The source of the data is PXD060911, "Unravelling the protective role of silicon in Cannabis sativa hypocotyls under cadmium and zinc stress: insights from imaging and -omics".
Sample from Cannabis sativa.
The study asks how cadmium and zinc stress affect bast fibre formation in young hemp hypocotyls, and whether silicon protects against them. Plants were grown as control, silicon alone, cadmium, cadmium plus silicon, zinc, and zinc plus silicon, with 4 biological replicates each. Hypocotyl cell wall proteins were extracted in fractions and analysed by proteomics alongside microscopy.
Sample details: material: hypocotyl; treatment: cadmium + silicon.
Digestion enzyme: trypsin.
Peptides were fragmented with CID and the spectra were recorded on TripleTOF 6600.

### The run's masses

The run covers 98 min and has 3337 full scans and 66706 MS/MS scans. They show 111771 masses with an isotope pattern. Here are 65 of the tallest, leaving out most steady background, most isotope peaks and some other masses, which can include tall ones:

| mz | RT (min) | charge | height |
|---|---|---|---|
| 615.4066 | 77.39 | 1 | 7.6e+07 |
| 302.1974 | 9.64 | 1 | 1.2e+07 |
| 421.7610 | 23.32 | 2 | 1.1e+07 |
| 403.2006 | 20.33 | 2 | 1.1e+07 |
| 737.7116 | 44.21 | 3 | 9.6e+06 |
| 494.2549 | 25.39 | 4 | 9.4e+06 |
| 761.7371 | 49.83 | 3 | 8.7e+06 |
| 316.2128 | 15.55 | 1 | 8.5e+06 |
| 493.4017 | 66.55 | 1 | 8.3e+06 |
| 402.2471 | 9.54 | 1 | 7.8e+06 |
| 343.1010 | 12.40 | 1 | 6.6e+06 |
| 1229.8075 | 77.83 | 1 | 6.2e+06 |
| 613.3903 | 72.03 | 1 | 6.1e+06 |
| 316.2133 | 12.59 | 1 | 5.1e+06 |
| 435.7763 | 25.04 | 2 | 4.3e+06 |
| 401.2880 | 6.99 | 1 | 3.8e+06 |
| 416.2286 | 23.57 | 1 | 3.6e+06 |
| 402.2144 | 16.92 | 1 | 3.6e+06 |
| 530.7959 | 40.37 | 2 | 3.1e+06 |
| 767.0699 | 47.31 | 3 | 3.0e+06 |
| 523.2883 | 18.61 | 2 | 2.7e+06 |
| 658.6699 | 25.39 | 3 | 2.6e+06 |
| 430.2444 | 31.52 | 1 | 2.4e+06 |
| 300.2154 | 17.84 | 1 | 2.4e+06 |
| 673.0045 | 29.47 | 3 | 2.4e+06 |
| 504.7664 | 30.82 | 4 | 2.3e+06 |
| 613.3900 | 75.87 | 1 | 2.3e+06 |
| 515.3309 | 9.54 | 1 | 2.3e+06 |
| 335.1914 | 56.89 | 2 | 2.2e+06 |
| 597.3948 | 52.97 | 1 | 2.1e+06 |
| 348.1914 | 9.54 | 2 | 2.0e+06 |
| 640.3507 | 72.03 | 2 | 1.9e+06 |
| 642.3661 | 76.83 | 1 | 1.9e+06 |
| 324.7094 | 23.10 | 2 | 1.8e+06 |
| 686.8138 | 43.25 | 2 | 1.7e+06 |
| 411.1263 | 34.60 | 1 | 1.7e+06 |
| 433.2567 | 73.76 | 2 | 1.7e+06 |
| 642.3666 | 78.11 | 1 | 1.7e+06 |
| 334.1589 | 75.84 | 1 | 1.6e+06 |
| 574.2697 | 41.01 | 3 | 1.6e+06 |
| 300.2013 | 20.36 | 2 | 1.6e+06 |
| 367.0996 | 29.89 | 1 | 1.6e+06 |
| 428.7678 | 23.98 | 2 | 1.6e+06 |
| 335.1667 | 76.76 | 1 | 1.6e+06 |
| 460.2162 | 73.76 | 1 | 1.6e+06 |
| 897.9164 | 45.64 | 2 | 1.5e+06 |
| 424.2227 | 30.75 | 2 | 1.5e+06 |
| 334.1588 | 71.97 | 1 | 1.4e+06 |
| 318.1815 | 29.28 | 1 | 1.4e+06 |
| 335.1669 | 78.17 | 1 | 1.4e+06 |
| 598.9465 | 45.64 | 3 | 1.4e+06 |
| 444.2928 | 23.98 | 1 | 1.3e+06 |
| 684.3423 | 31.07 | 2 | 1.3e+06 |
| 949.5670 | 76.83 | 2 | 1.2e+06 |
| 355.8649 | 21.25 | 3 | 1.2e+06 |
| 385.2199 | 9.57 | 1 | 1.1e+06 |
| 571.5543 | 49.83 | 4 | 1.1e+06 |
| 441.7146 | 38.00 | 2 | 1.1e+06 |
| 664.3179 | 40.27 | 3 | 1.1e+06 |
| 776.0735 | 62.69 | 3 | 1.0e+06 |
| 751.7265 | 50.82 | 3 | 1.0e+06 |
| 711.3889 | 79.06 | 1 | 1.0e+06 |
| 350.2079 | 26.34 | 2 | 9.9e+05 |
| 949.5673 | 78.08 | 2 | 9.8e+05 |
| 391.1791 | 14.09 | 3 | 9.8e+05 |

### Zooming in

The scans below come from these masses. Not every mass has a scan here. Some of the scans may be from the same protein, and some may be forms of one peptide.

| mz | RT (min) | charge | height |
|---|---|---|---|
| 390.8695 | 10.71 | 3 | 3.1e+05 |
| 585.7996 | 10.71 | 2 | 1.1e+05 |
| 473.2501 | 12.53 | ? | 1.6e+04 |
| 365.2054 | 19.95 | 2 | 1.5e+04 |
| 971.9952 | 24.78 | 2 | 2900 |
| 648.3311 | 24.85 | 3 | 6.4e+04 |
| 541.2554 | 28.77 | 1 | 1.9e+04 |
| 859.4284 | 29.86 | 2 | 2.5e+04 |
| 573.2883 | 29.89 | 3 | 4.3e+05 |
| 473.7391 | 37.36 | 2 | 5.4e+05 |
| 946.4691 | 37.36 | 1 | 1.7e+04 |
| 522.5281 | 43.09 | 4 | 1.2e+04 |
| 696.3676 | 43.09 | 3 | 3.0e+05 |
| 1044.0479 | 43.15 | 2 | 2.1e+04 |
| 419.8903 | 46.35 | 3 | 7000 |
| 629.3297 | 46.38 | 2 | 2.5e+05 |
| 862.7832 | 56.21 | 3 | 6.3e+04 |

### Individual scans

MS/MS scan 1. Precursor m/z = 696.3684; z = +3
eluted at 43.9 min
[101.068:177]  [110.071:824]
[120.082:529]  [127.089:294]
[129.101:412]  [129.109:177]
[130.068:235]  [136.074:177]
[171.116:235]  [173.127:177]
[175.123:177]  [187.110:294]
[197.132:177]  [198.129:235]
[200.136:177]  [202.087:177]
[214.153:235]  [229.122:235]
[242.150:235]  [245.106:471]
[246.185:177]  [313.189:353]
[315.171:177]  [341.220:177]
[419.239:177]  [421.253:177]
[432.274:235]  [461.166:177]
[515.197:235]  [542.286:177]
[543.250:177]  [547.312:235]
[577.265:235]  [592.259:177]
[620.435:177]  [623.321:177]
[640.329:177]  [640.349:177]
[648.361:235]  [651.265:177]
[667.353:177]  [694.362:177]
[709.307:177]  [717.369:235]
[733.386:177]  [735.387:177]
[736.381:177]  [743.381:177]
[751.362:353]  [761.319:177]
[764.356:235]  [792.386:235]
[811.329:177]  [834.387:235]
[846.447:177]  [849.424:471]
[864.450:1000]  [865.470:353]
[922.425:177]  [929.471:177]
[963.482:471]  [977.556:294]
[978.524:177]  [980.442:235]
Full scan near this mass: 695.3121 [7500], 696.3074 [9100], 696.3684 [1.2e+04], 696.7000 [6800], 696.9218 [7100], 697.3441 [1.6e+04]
Fragment assignments: 110.071 -> imm(H), 120.082 -> imm(F), 129.101 -> y(1)-H2O+, 171.116 -> b(2)+, 173.127 -> y(3)++, 246.185 -> y(2)+, 421.253 -> b(4)+, 432.274 -> y(4)+, 547.312 -> y(5)+, 623.321 -> b(6)+, 648.361 -> y(6)+, 717.369 -> y(7)-H2O+, 735.387 -> y(7)+, 751.362 -> b(7)+, 846.447 -> b(8)-H2O+, 849.424 -> y(9)+, 864.450 -> b(8)+, 963.482 -> y(10)+, 977.556 -> b(9)+
Rank 1: GLLHSDQILFNGGSTDSVVK [confident]
Protein: Peroxidase (LOC115719602, A0A803PWX8)

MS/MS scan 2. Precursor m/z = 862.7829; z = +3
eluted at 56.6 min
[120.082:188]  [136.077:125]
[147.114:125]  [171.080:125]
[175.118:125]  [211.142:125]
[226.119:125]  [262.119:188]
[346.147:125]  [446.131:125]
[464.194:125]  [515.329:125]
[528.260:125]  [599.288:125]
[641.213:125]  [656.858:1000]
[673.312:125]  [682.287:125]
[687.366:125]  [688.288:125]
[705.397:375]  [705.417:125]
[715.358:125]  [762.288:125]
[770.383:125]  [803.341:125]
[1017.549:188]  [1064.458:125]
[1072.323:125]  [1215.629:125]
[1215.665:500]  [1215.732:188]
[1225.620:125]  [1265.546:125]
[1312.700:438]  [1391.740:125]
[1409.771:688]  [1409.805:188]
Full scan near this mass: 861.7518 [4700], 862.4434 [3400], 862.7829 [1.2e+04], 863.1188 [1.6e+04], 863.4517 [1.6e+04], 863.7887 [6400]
Fragment assignments: 120.082 -> imm(F), 175.118 -> y(1)+, 211.142 -> internal IP, 262.119 -> internal FN, 515.329 -> y(4)+, 656.858 -> y(12)++, 705.397 -> y(13)++, 803.341 -> b(8)-H2O+, 1017.549 -> y(9)+, 1064.458 -> b(11)+, 1215.665 -> y(11)+, 1312.700 -> y(12)+, 1391.740 -> y(13)-H2O+, 1409.771 -> y(13)+
Rank 1: TASFNDANSGVIPPPTSTLSNLINR [probable]
Protein: Peroxidase (LOC115719602, A0A803PWX8)

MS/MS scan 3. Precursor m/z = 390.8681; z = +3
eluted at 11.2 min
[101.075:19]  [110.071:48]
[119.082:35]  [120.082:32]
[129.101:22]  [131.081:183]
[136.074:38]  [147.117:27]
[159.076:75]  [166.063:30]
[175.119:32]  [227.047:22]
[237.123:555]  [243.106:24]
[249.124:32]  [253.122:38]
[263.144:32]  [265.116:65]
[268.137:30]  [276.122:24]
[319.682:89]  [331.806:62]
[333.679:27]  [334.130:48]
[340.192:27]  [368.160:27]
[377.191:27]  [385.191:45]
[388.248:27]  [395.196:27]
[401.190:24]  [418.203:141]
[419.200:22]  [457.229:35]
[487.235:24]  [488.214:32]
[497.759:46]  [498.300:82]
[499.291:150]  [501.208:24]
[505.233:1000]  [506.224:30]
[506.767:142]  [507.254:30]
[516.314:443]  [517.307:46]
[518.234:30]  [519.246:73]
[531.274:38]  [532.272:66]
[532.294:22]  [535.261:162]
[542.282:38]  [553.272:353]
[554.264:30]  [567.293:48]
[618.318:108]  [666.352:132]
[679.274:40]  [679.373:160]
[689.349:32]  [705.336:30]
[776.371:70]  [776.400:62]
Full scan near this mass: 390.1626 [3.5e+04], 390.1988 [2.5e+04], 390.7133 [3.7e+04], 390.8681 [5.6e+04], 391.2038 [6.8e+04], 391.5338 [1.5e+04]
Fragment assignments: 110.071 -> imm(H), 131.081 -> a(2)+, 159.076 -> b(2)+, 175.119 -> y(1)+, 253.122 -> y(4)++, 268.137 -> b(6)-H2O++, 333.679 -> b(7)++, 377.191 -> b(8)++, 385.191 -> prec-NH3+++, 395.196 -> b(4)+, 418.203 -> y(3)+, 457.229 -> y(8)++, 487.235 -> y(4)-H2O+, 488.214 -> y(4)-NH3+, 497.759 -> y(9)-H2O++, 505.233 -> y(4)+, 506.767 -> y(9)++, 535.261 -> b(6)-H2O+, 542.282 -> y(10)++, 553.272 -> b(6)+, 618.318 -> y(5)+, 666.352 -> b(7)+, 689.349 -> y(6)+, 776.400 -> y(7)+
Rank 1: SAVHSAISNER [confident]
Protein: Peroxidase (LOC115719602, A0A803PWX8) (or a close relative)

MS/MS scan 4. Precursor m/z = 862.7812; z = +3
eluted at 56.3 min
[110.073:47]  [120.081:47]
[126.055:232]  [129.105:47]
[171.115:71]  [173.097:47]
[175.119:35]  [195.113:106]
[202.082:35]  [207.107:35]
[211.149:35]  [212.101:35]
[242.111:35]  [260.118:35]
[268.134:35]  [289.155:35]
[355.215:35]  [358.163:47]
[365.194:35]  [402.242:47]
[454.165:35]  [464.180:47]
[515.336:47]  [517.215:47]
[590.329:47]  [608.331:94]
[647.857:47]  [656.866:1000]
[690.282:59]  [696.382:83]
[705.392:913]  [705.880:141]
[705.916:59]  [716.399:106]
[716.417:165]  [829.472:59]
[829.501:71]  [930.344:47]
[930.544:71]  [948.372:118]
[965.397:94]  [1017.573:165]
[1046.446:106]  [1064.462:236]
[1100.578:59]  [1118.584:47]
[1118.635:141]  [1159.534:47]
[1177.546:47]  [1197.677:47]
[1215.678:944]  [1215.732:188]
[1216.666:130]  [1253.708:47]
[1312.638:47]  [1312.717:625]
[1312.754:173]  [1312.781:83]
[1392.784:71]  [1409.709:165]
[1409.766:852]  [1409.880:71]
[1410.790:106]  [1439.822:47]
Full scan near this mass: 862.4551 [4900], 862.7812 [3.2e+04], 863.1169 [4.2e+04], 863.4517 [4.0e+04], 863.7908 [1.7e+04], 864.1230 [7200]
Same precursor as scan 2 and at about the same time. Recurring here: that scan's b(11)+, y(1)+, y(4)+, y(11)+, y(12)+, y(12)++, y(13)+ and y(13)++.
Fragment assignments: 120.081 -> imm(F), 175.119 -> y(1)+, 195.113 -> internal PP, 202.082 -> internal NS, 242.111 -> b(3)-H2O+, 402.242 -> y(3)+, 464.180 -> internal SFND, 515.336 -> y(4)+, 608.331 -> y(11)++, 647.857 -> y(12)-H2O++, 656.866 -> y(12)++, 690.282 -> b(7)-NH3+, 696.382 -> y(13)-H2O++, 705.392 -> y(13)++, 716.399 -> y(6)+, 829.501 -> y(7)+, 930.544 -> y(8)+, 948.372 -> b(10)-NH3+, 965.397 -> b(10)+, 1017.573 -> y(9)+, 1046.446 -> b(11)-H2O+, 1064.462 -> b(11)+, 1118.635 -> y(10)+, 1159.534 -> b(12)-H2O+, 1177.546 -> b(12)+, 1197.677 -> y(11)-H2O+, 1215.678 -> y(11)+, 1312.717 -> y(12)+, 1409.766 -> y(13)+
Rank 1: TASFNDANSGVIPPPTSTLSNLINR [confident]
Protein: Peroxidase (LOC115719602, A0A803PWX8)

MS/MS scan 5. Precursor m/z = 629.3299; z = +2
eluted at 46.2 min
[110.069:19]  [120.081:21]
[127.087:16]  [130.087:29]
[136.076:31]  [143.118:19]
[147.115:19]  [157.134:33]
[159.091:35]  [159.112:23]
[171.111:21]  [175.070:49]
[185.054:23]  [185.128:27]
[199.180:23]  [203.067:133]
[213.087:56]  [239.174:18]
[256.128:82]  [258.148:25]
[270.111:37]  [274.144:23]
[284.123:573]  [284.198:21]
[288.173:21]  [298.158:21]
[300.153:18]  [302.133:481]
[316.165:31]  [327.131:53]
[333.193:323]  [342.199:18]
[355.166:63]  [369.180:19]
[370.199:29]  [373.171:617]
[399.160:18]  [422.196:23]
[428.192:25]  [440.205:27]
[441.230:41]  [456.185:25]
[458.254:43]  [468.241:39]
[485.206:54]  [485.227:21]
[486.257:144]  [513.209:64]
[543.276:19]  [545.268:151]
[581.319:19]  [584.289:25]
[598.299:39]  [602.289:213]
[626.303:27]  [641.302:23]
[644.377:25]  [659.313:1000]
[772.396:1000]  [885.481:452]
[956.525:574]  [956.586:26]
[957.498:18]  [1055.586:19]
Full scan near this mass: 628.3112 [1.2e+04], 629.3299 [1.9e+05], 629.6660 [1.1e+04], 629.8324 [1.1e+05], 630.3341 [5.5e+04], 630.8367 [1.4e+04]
Fragment assignments: 130.087 -> y(1)-NH3+, 143.118 -> internal VA-CO, 147.115 -> y(1)+, 157.134 -> internal AI-CO, 159.091 -> imm(W), 171.111 -> internal VA, 175.070 -> a(2)+, 185.054 -> b(2)-H2O+, 185.128 -> internal AI, 203.067 -> b(2)+, 213.087 -> internal PD, 274.144 -> a(3)+, 284.123 -> b(3)-H2O+, 284.198 -> internal VAI, 302.133 -> b(3)+, 316.165 -> y(2)-NH3+, 327.131 -> internal GGPD, 333.193 -> y(2)+, 355.166 -> b(4)-H2O+, 373.171 -> b(4)+, 456.185 -> internal GPDW, 468.241 -> b(5)-H2O+, 486.257 -> b(5)+, 545.268 -> y(4)+, 581.319 -> b(6)-H2O+, 584.289 -> y(5)-H2O+, 602.289 -> y(5)+, 641.302 -> y(6)-H2O+, 659.313 -> y(6)+, 772.396 -> y(7)+, 885.481 -> y(8)+, 956.525 -> y(9)+, 1055.586 -> y(10)+
Rank 1: DSVAILGGPDWK [confident]
Protein: Peroxidase (LOC115719602, A0A803PWX8)

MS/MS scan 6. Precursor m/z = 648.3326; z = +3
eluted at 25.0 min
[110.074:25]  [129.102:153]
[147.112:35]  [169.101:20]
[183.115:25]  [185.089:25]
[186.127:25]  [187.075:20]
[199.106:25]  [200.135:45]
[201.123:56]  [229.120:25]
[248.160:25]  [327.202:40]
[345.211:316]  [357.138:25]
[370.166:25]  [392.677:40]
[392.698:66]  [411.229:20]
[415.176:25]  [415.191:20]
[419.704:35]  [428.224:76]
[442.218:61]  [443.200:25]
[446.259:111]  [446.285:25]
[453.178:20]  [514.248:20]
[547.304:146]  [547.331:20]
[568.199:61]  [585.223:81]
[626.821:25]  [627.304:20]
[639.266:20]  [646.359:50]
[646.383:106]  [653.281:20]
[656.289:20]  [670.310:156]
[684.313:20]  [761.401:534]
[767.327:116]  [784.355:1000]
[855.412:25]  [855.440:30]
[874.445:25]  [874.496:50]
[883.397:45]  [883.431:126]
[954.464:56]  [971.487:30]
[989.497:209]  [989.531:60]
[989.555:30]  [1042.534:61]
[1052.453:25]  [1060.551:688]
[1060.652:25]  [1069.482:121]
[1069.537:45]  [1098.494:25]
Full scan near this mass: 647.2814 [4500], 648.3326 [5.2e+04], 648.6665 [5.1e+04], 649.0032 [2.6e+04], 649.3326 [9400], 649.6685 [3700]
Fragment assignments: 129.102 -> y(1)-H2O+, 147.112 -> y(1)+, 183.115 -> b(2)-NH3+, 185.089 -> internal PS, 199.106 -> internal TP, 201.123 -> internal VT, 229.120 -> internal DL, 248.160 -> y(2)+, 327.202 -> y(3)-H2O+, 345.211 -> y(3)+, 357.138 -> internal PSGD, 392.677 -> b(8)++, 442.218 -> b(9)++, 446.259 -> y(4)+, 547.304 -> y(5)+, 585.223 -> internal PSGDNN, 646.383 -> y(6)+, 653.281 -> b(7)-NH3+, 670.310 -> b(7)+, 761.401 -> y(7)+, 767.327 -> b(8)-NH3+, 784.355 -> b(8)+, 874.496 -> y(8)+, 883.431 -> b(9)+, 954.464 -> b(10)+, 971.487 -> y(9)-H2O+, 989.531 -> y(9)+, 1042.534 -> y(10)-H2O+, 1052.453 -> b(11)-NH3+, 1060.551 -> y(10)+, 1069.482 -> b(11)+
Rank 1: KAPSGDNNVADLDVTTPTK [confident]
Protein: Peroxidase (LOC115719602, A0A803PWX8)

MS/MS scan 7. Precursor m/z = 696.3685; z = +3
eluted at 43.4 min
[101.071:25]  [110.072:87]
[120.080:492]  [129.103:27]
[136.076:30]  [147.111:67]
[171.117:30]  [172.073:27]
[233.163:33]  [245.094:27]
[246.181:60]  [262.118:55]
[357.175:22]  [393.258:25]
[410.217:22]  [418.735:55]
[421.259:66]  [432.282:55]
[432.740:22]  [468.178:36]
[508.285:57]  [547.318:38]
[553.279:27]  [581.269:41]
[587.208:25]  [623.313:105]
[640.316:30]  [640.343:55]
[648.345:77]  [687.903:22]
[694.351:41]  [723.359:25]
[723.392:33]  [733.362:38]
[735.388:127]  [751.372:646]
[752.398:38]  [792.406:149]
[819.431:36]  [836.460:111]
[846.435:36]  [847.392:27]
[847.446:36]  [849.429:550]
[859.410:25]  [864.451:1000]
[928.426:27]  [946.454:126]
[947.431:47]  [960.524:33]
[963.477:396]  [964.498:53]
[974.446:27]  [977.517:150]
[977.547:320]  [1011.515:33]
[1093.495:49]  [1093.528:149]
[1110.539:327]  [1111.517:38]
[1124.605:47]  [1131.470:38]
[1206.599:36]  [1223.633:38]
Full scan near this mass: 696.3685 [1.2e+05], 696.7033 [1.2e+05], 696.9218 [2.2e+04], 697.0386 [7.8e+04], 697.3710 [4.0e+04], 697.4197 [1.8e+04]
The same precursor as scan 1. Shared peaks include scan 1's b(8)+, b(9)+, y(2)+, y(4)+, y(5)+, y(7)+, y(9)+ and y(10)+.
Fragment assignments: 101.071 -> imm(Q), 110.072 -> imm(H), 120.080 -> imm(F), 129.103 -> y(1)-H2O+, 147.111 -> y(1)+, 172.073 -> internal NG, 246.181 -> y(2)+, 262.118 -> internal FN, 357.175 -> internal DQI, 393.258 -> a(4)+, 421.259 -> b(4)+, 432.282 -> y(4)+, 432.740 -> b(8)++, 508.285 -> b(5)+, 547.318 -> y(5)+, 623.313 -> b(6)+, 648.345 -> y(6)+, 733.362 -> b(7)-H2O+, 735.388 -> y(7)+, 751.372 -> b(7)+, 792.406 -> y(8)+, 836.460 -> a(8)+, 846.435 -> b(8)-H2O+, 847.446 -> b(8)-NH3+, 849.429 -> y(9)+, 864.451 -> b(8)+, 946.454 -> y(10)-NH3+, 960.524 -> b(9)-NH3+, 963.477 -> y(10)+, 977.547 -> b(9)+, 1093.528 -> y(11)-NH3+, 1110.539 -> y(11)+, 1124.605 -> b(10)+, 1206.599 -> y(12)-NH3+, 1223.633 -> y(12)+
Rank 1: GLLHSDQILFNGGSTDSVVK [confident]
Protein: Peroxidase (LOC115719602, A0A803PWX8)

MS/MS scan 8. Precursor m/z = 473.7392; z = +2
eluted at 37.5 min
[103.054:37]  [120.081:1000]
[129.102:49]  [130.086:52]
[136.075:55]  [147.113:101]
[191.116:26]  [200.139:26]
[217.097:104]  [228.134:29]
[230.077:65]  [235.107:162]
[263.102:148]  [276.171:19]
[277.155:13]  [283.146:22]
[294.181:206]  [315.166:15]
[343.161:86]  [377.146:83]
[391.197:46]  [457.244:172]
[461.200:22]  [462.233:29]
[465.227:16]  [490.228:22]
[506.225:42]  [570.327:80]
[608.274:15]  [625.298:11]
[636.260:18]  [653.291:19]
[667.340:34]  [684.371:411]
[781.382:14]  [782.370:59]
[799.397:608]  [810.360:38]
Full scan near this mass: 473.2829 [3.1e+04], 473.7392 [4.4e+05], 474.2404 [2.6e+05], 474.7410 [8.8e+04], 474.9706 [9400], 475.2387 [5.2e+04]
Fragment assignments: 120.081 -> imm(F), 129.102 -> y(1)-H2O+, 130.086 -> y(1)-NH3+, 136.075 -> imm(Y), 147.113 -> y(1)+, 200.139 -> internal NL-CO, 228.134 -> internal NL, 230.077 -> internal DN, 235.107 -> a(2)+, 263.102 -> b(2)+, 276.171 -> y(2)-H2O+, 277.155 -> y(2)-NH3+, 294.181 -> y(2)+, 343.161 -> internal DNL, 377.146 -> b(3)+, 391.197 -> y(6)-H2O++, 457.244 -> y(3)+, 462.233 -> a(4)+, 465.227 -> prec-NH3++, 490.228 -> b(4)+, 506.225 -> internal DNLY, 570.327 -> y(4)+, 625.298 -> a(5)+, 636.260 -> b(5)-NH3+, 653.291 -> b(5)+, 667.340 -> y(5)-NH3+, 684.371 -> y(5)+, 781.382 -> y(6)-H2O+, 782.370 -> y(6)-NH3+, 799.397 -> y(6)+
Rank 1: FDNLYFK [probable]; alternatively FDNIYFK [unlikely]
Protein: Peroxidase (LOC115719602, A0A803PWX8)

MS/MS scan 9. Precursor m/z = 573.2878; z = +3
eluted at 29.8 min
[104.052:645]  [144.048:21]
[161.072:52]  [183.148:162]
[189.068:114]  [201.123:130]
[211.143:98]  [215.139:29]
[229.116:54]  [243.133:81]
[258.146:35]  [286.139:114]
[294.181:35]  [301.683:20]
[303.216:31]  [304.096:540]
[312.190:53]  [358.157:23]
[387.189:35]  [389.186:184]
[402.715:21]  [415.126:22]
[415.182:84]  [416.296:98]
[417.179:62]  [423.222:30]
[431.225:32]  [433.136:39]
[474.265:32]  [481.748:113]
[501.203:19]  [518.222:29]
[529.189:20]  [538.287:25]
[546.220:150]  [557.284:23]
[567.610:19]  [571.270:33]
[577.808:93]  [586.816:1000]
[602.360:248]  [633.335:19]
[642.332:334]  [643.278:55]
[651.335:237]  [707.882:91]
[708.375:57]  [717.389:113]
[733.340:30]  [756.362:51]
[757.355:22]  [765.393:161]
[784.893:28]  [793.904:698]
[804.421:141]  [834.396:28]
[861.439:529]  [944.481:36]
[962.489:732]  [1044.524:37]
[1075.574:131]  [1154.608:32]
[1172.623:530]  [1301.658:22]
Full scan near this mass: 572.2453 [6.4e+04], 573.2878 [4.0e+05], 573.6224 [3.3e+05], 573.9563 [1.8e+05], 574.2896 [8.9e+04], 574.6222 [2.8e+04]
Fragment assignments: 104.052 -> imm(M), 161.072 -> a(2)+, 183.148 -> internal PL-CO, 189.068 -> b(2)+, 201.123 -> internal DI-CO, 211.143 -> internal PL, 215.139 -> internal LT, 229.116 -> internal DI, 243.133 -> internal IE, 286.139 -> internal GDI, 294.181 -> internal PLT-H2O, 301.683 -> y(5)++, 303.216 -> y(2)+, 304.096 -> b(3)+, 312.190 -> internal PLT, 389.186 -> a(4)+, 402.715 -> y(7)++, 415.182 -> internal GDIE, 416.296 -> y(3)+, 417.179 -> b(4)+, 431.225 -> y(8)++, 481.748 -> y(9)++, 538.287 -> y(10)++, 546.220 -> b(5)+, 567.610 -> prec-NH3+++, 571.270 -> internal PLTGSD, 577.808 -> y(11)-H2O++, 586.816 -> y(11)++, 602.360 -> y(5)+, 642.332 -> y(12)-H2O++, 643.278 -> b(6)+, 651.335 -> y(12)++, 707.882 -> y(13)++, 717.389 -> y(6)+, 756.362 -> b(7)+, 765.393 -> y(14)++, 784.893 -> y(15)-H2O++, 793.904 -> y(15)++, 804.421 -> y(7)+, 861.439 -> y(8)+, 944.481 -> y(9)-H2O+, 962.489 -> y(9)+, 1075.574 -> y(10)+, 1154.608 -> y(11)-H2O+, 1172.623 -> y(11)+, 1301.658 -> y(12)+
Rank 1: MGDIEPLTGSDGEIRK [confident]
Protein: Peroxidase (LOC115719602, A0A803PWX8)

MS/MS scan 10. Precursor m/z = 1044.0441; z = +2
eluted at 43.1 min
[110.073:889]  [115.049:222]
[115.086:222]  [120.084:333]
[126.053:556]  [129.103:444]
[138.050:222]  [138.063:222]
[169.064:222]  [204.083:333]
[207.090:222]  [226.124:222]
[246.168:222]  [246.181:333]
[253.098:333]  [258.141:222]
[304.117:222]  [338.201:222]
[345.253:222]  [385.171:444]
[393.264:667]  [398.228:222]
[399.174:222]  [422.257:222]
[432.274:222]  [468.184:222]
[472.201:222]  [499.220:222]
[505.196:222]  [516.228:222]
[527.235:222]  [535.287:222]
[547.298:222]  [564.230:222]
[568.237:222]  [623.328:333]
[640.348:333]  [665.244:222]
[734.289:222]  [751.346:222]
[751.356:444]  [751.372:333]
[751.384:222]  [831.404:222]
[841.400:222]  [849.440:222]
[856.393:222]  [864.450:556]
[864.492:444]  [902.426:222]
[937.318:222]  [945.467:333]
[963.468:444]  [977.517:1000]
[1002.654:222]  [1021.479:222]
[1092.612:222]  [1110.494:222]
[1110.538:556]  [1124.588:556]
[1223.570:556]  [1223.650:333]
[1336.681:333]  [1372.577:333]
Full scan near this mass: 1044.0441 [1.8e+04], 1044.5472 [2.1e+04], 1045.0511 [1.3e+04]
The same neutral mass as scan 1, at another charge. Recurring here: scan 1's b(7)+, b(8)+, y(2)+, y(4)+, y(5)+, y(9)+ and y(10)+.
Fragment assignments: 110.073 -> imm(H), 129.103 -> y(1)-H2O+, 246.181 -> y(2)+, 345.253 -> y(3)+, 432.274 -> y(4)+, 468.184 -> internal HSDQ, 547.298 -> y(5)+, 751.372 -> b(7)+, 831.404 -> y(9)-H2O+, 849.440 -> y(9)+, 864.450 -> b(8)+, 945.467 -> y(10)-H2O+, 963.468 -> y(10)+, 1110.538 -> y(11)+, 1124.588 -> b(10)+, 1223.650 -> y(12)+
Rank 1: GLLHSDQILFNGGSTDSVVK [probable]
Protein: Peroxidase (LOC115719602, A0A803PWX8)

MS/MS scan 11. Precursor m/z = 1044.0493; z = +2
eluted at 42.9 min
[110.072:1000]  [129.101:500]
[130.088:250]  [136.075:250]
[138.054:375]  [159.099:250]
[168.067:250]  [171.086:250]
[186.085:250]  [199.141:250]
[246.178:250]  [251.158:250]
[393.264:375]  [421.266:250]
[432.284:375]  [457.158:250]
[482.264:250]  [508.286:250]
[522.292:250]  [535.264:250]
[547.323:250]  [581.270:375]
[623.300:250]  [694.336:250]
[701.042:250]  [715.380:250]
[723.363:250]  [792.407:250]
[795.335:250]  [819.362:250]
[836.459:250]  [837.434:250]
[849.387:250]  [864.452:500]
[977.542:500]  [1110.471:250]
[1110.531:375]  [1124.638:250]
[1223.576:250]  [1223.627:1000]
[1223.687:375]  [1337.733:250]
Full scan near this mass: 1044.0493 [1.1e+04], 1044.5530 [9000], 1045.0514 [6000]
The same neutral mass as scan 7, in a different charge state. The peaks in common include scan 7's b(5)+, b(8)+, b(9)+, y(2)+, y(4)+, y(8)+, y(11)+ and y(12)+.
Fragment assignments: 110.072 -> imm(H), 129.101 -> y(1)-H2O+, 130.088 -> y(1)-NH3+, 246.178 -> y(2)+, 432.284 -> y(4)+, 508.286 -> b(5)+, 792.407 -> y(8)+, 836.459 -> a(8)+, 864.452 -> b(8)+, 977.542 -> b(9)+, 1110.531 -> y(11)+, 1223.627 -> y(12)+
Rank 1: GLLHSDQILFNGGSTDSVVK [probable]
Protein: Peroxidase (LOC115719602, A0A803PWX8)

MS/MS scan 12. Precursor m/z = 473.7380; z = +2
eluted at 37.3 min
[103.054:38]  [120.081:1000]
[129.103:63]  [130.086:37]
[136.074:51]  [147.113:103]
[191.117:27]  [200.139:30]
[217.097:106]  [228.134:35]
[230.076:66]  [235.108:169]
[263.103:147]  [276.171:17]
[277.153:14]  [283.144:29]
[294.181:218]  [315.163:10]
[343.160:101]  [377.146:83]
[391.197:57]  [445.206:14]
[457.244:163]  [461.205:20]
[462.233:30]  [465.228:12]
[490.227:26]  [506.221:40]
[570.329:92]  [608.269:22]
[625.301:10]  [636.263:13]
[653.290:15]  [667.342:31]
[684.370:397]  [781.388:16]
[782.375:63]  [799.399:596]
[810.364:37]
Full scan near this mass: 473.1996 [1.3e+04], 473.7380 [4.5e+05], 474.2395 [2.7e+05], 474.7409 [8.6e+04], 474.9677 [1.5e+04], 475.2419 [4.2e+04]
The same precursor as scan 8 and at about the same time. Recurring here: scan 8's b(4)+, b(5)+, y(1)+, y(2)+, y(3)+, y(4)+, y(5)+ and y(6)+.
Fragment assignments: 120.081 -> imm(F), 129.103 -> y(1)-H2O+, 130.086 -> y(1)-NH3+, 136.074 -> imm(Y), 147.113 -> y(1)+, 200.139 -> internal NL-CO, 228.134 -> internal NL, 230.076 -> internal DN, 235.108 -> a(2)+, 263.103 -> b(2)+, 276.171 -> y(2)-H2O+, 277.153 -> y(2)-NH3+, 294.181 -> y(2)+, 343.160 -> internal DNL, 377.146 -> b(3)+, 391.197 -> y(6)-H2O++, 457.244 -> y(3)+, 462.233 -> a(4)+, 465.228 -> prec-NH3++, 490.227 -> b(4)+, 506.221 -> internal DNLY, 570.329 -> y(4)+, 625.301 -> a(5)+, 636.263 -> b(5)-NH3+, 653.290 -> b(5)+, 667.342 -> y(5)-NH3+, 684.370 -> y(5)+, 781.388 -> y(6)-H2O+, 782.375 -> y(6)-NH3+, 799.399 -> y(6)+
Rank 1: FDNLYFK [probable]; alternatively FDNIYFK [unlikely]
Protein: Peroxidase (LOC115719602, A0A803PWX8)

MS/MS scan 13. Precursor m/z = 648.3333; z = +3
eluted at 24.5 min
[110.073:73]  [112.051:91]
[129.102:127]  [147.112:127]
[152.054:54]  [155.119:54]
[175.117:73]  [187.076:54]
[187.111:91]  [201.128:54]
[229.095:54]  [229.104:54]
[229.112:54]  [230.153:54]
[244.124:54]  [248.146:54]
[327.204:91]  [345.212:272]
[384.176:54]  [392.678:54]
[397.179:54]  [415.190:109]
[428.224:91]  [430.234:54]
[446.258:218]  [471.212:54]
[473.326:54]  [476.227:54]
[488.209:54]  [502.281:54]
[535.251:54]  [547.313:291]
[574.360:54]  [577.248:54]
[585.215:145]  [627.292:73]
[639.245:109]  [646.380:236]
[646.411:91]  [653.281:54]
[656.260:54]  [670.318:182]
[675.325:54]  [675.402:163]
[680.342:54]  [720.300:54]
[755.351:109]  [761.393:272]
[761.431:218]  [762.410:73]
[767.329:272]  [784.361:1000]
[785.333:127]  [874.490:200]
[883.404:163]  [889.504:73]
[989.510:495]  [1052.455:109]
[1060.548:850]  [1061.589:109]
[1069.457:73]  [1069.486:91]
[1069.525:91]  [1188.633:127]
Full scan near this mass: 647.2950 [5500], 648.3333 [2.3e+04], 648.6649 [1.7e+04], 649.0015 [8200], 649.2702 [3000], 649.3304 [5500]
The same precursor as scan 6. Recurring here: scan 6's y(3)+, y(4)+, y(5)+, y(6)+, y(7)+, y(8)+, y(9)+ and y(10)+.
Fragment assignments: 129.102 -> y(1)-H2O+, 147.112 -> y(1)+, 230.153 -> y(2)-H2O+, 327.204 -> y(3)-H2O+, 345.212 -> y(3)+, 384.176 -> b(8)-NH3++, 392.678 -> b(8)++, 446.258 -> y(4)+, 535.251 -> b(11)++, 547.313 -> y(5)+, 646.380 -> y(6)+, 653.281 -> b(7)-NH3+, 670.318 -> b(7)+, 761.393 -> y(7)+, 767.329 -> b(8)-NH3+, 784.361 -> b(8)+, 874.490 -> y(8)+, 989.510 -> y(9)+, 1052.455 -> b(11)-NH3+, 1060.548 -> y(10)+, 1069.486 -> b(11)+
Rank 1: KAPSGDNNVADLDVTTPTK [confident]
Protein: Peroxidase (LOC115719602, A0A803PWX8)

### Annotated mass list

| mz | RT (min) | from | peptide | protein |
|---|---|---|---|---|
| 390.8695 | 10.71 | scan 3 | SAVHSAISNER | Peroxidase (A0A803PWX8) (or a close relative) |
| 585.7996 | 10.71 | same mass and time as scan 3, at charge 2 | SAVHSAISNER | Peroxidase (A0A803PWX8) (or a close relative) |
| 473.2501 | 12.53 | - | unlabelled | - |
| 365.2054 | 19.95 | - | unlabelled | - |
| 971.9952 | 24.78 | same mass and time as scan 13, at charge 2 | KAPSGDNNVADLDVTTPTK | Peroxidase (A0A803PWX8) |
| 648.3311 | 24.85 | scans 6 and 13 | KAPSGDNNVADLDVTTPTK | Peroxidase (A0A803PWX8) |
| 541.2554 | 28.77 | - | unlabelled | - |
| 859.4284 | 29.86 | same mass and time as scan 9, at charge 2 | MGDIEPLTGSDGEIRK | Peroxidase (A0A803PWX8) |
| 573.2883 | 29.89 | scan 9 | MGDIEPLTGSDGEIRK | Peroxidase (A0A803PWX8) |
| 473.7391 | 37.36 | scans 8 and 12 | FDNLYFK | Peroxidase (A0A803PWX8) |
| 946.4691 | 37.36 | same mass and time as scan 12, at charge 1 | FDNLYFK | Peroxidase (A0A803PWX8) |
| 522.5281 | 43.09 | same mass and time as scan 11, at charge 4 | GLLHSDQILFNGGSTDSVVK | Peroxidase (A0A803PWX8) |
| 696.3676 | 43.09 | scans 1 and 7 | GLLHSDQILFNGGSTDSVVK | Peroxidase (A0A803PWX8) |
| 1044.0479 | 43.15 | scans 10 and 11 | GLLHSDQILFNGGSTDSVVK | Peroxidase (A0A803PWX8) |
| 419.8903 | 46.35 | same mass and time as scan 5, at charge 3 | DSVAILGGPDWK | Peroxidase (A0A803PWX8) |
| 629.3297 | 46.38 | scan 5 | DSVAILGGPDWK | Peroxidase (A0A803PWX8) |
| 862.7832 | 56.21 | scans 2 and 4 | TASFNDANSGVIPPPTSTLSNLINR | Peroxidase (A0A803PWX8) |

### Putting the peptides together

- Scans 1, 2, 3, 4, 5, 6, 7, 8, 9, 10, 11, 12 and 13: 7 peptides of Peroxidase (LOC115719602, A0A803PWX8). These scans cover residues 50-60, 137-148, 158-182, 235-260, 267-286 and 306-321 of its 327 residues. 1 of the peptides could also come from a close relative.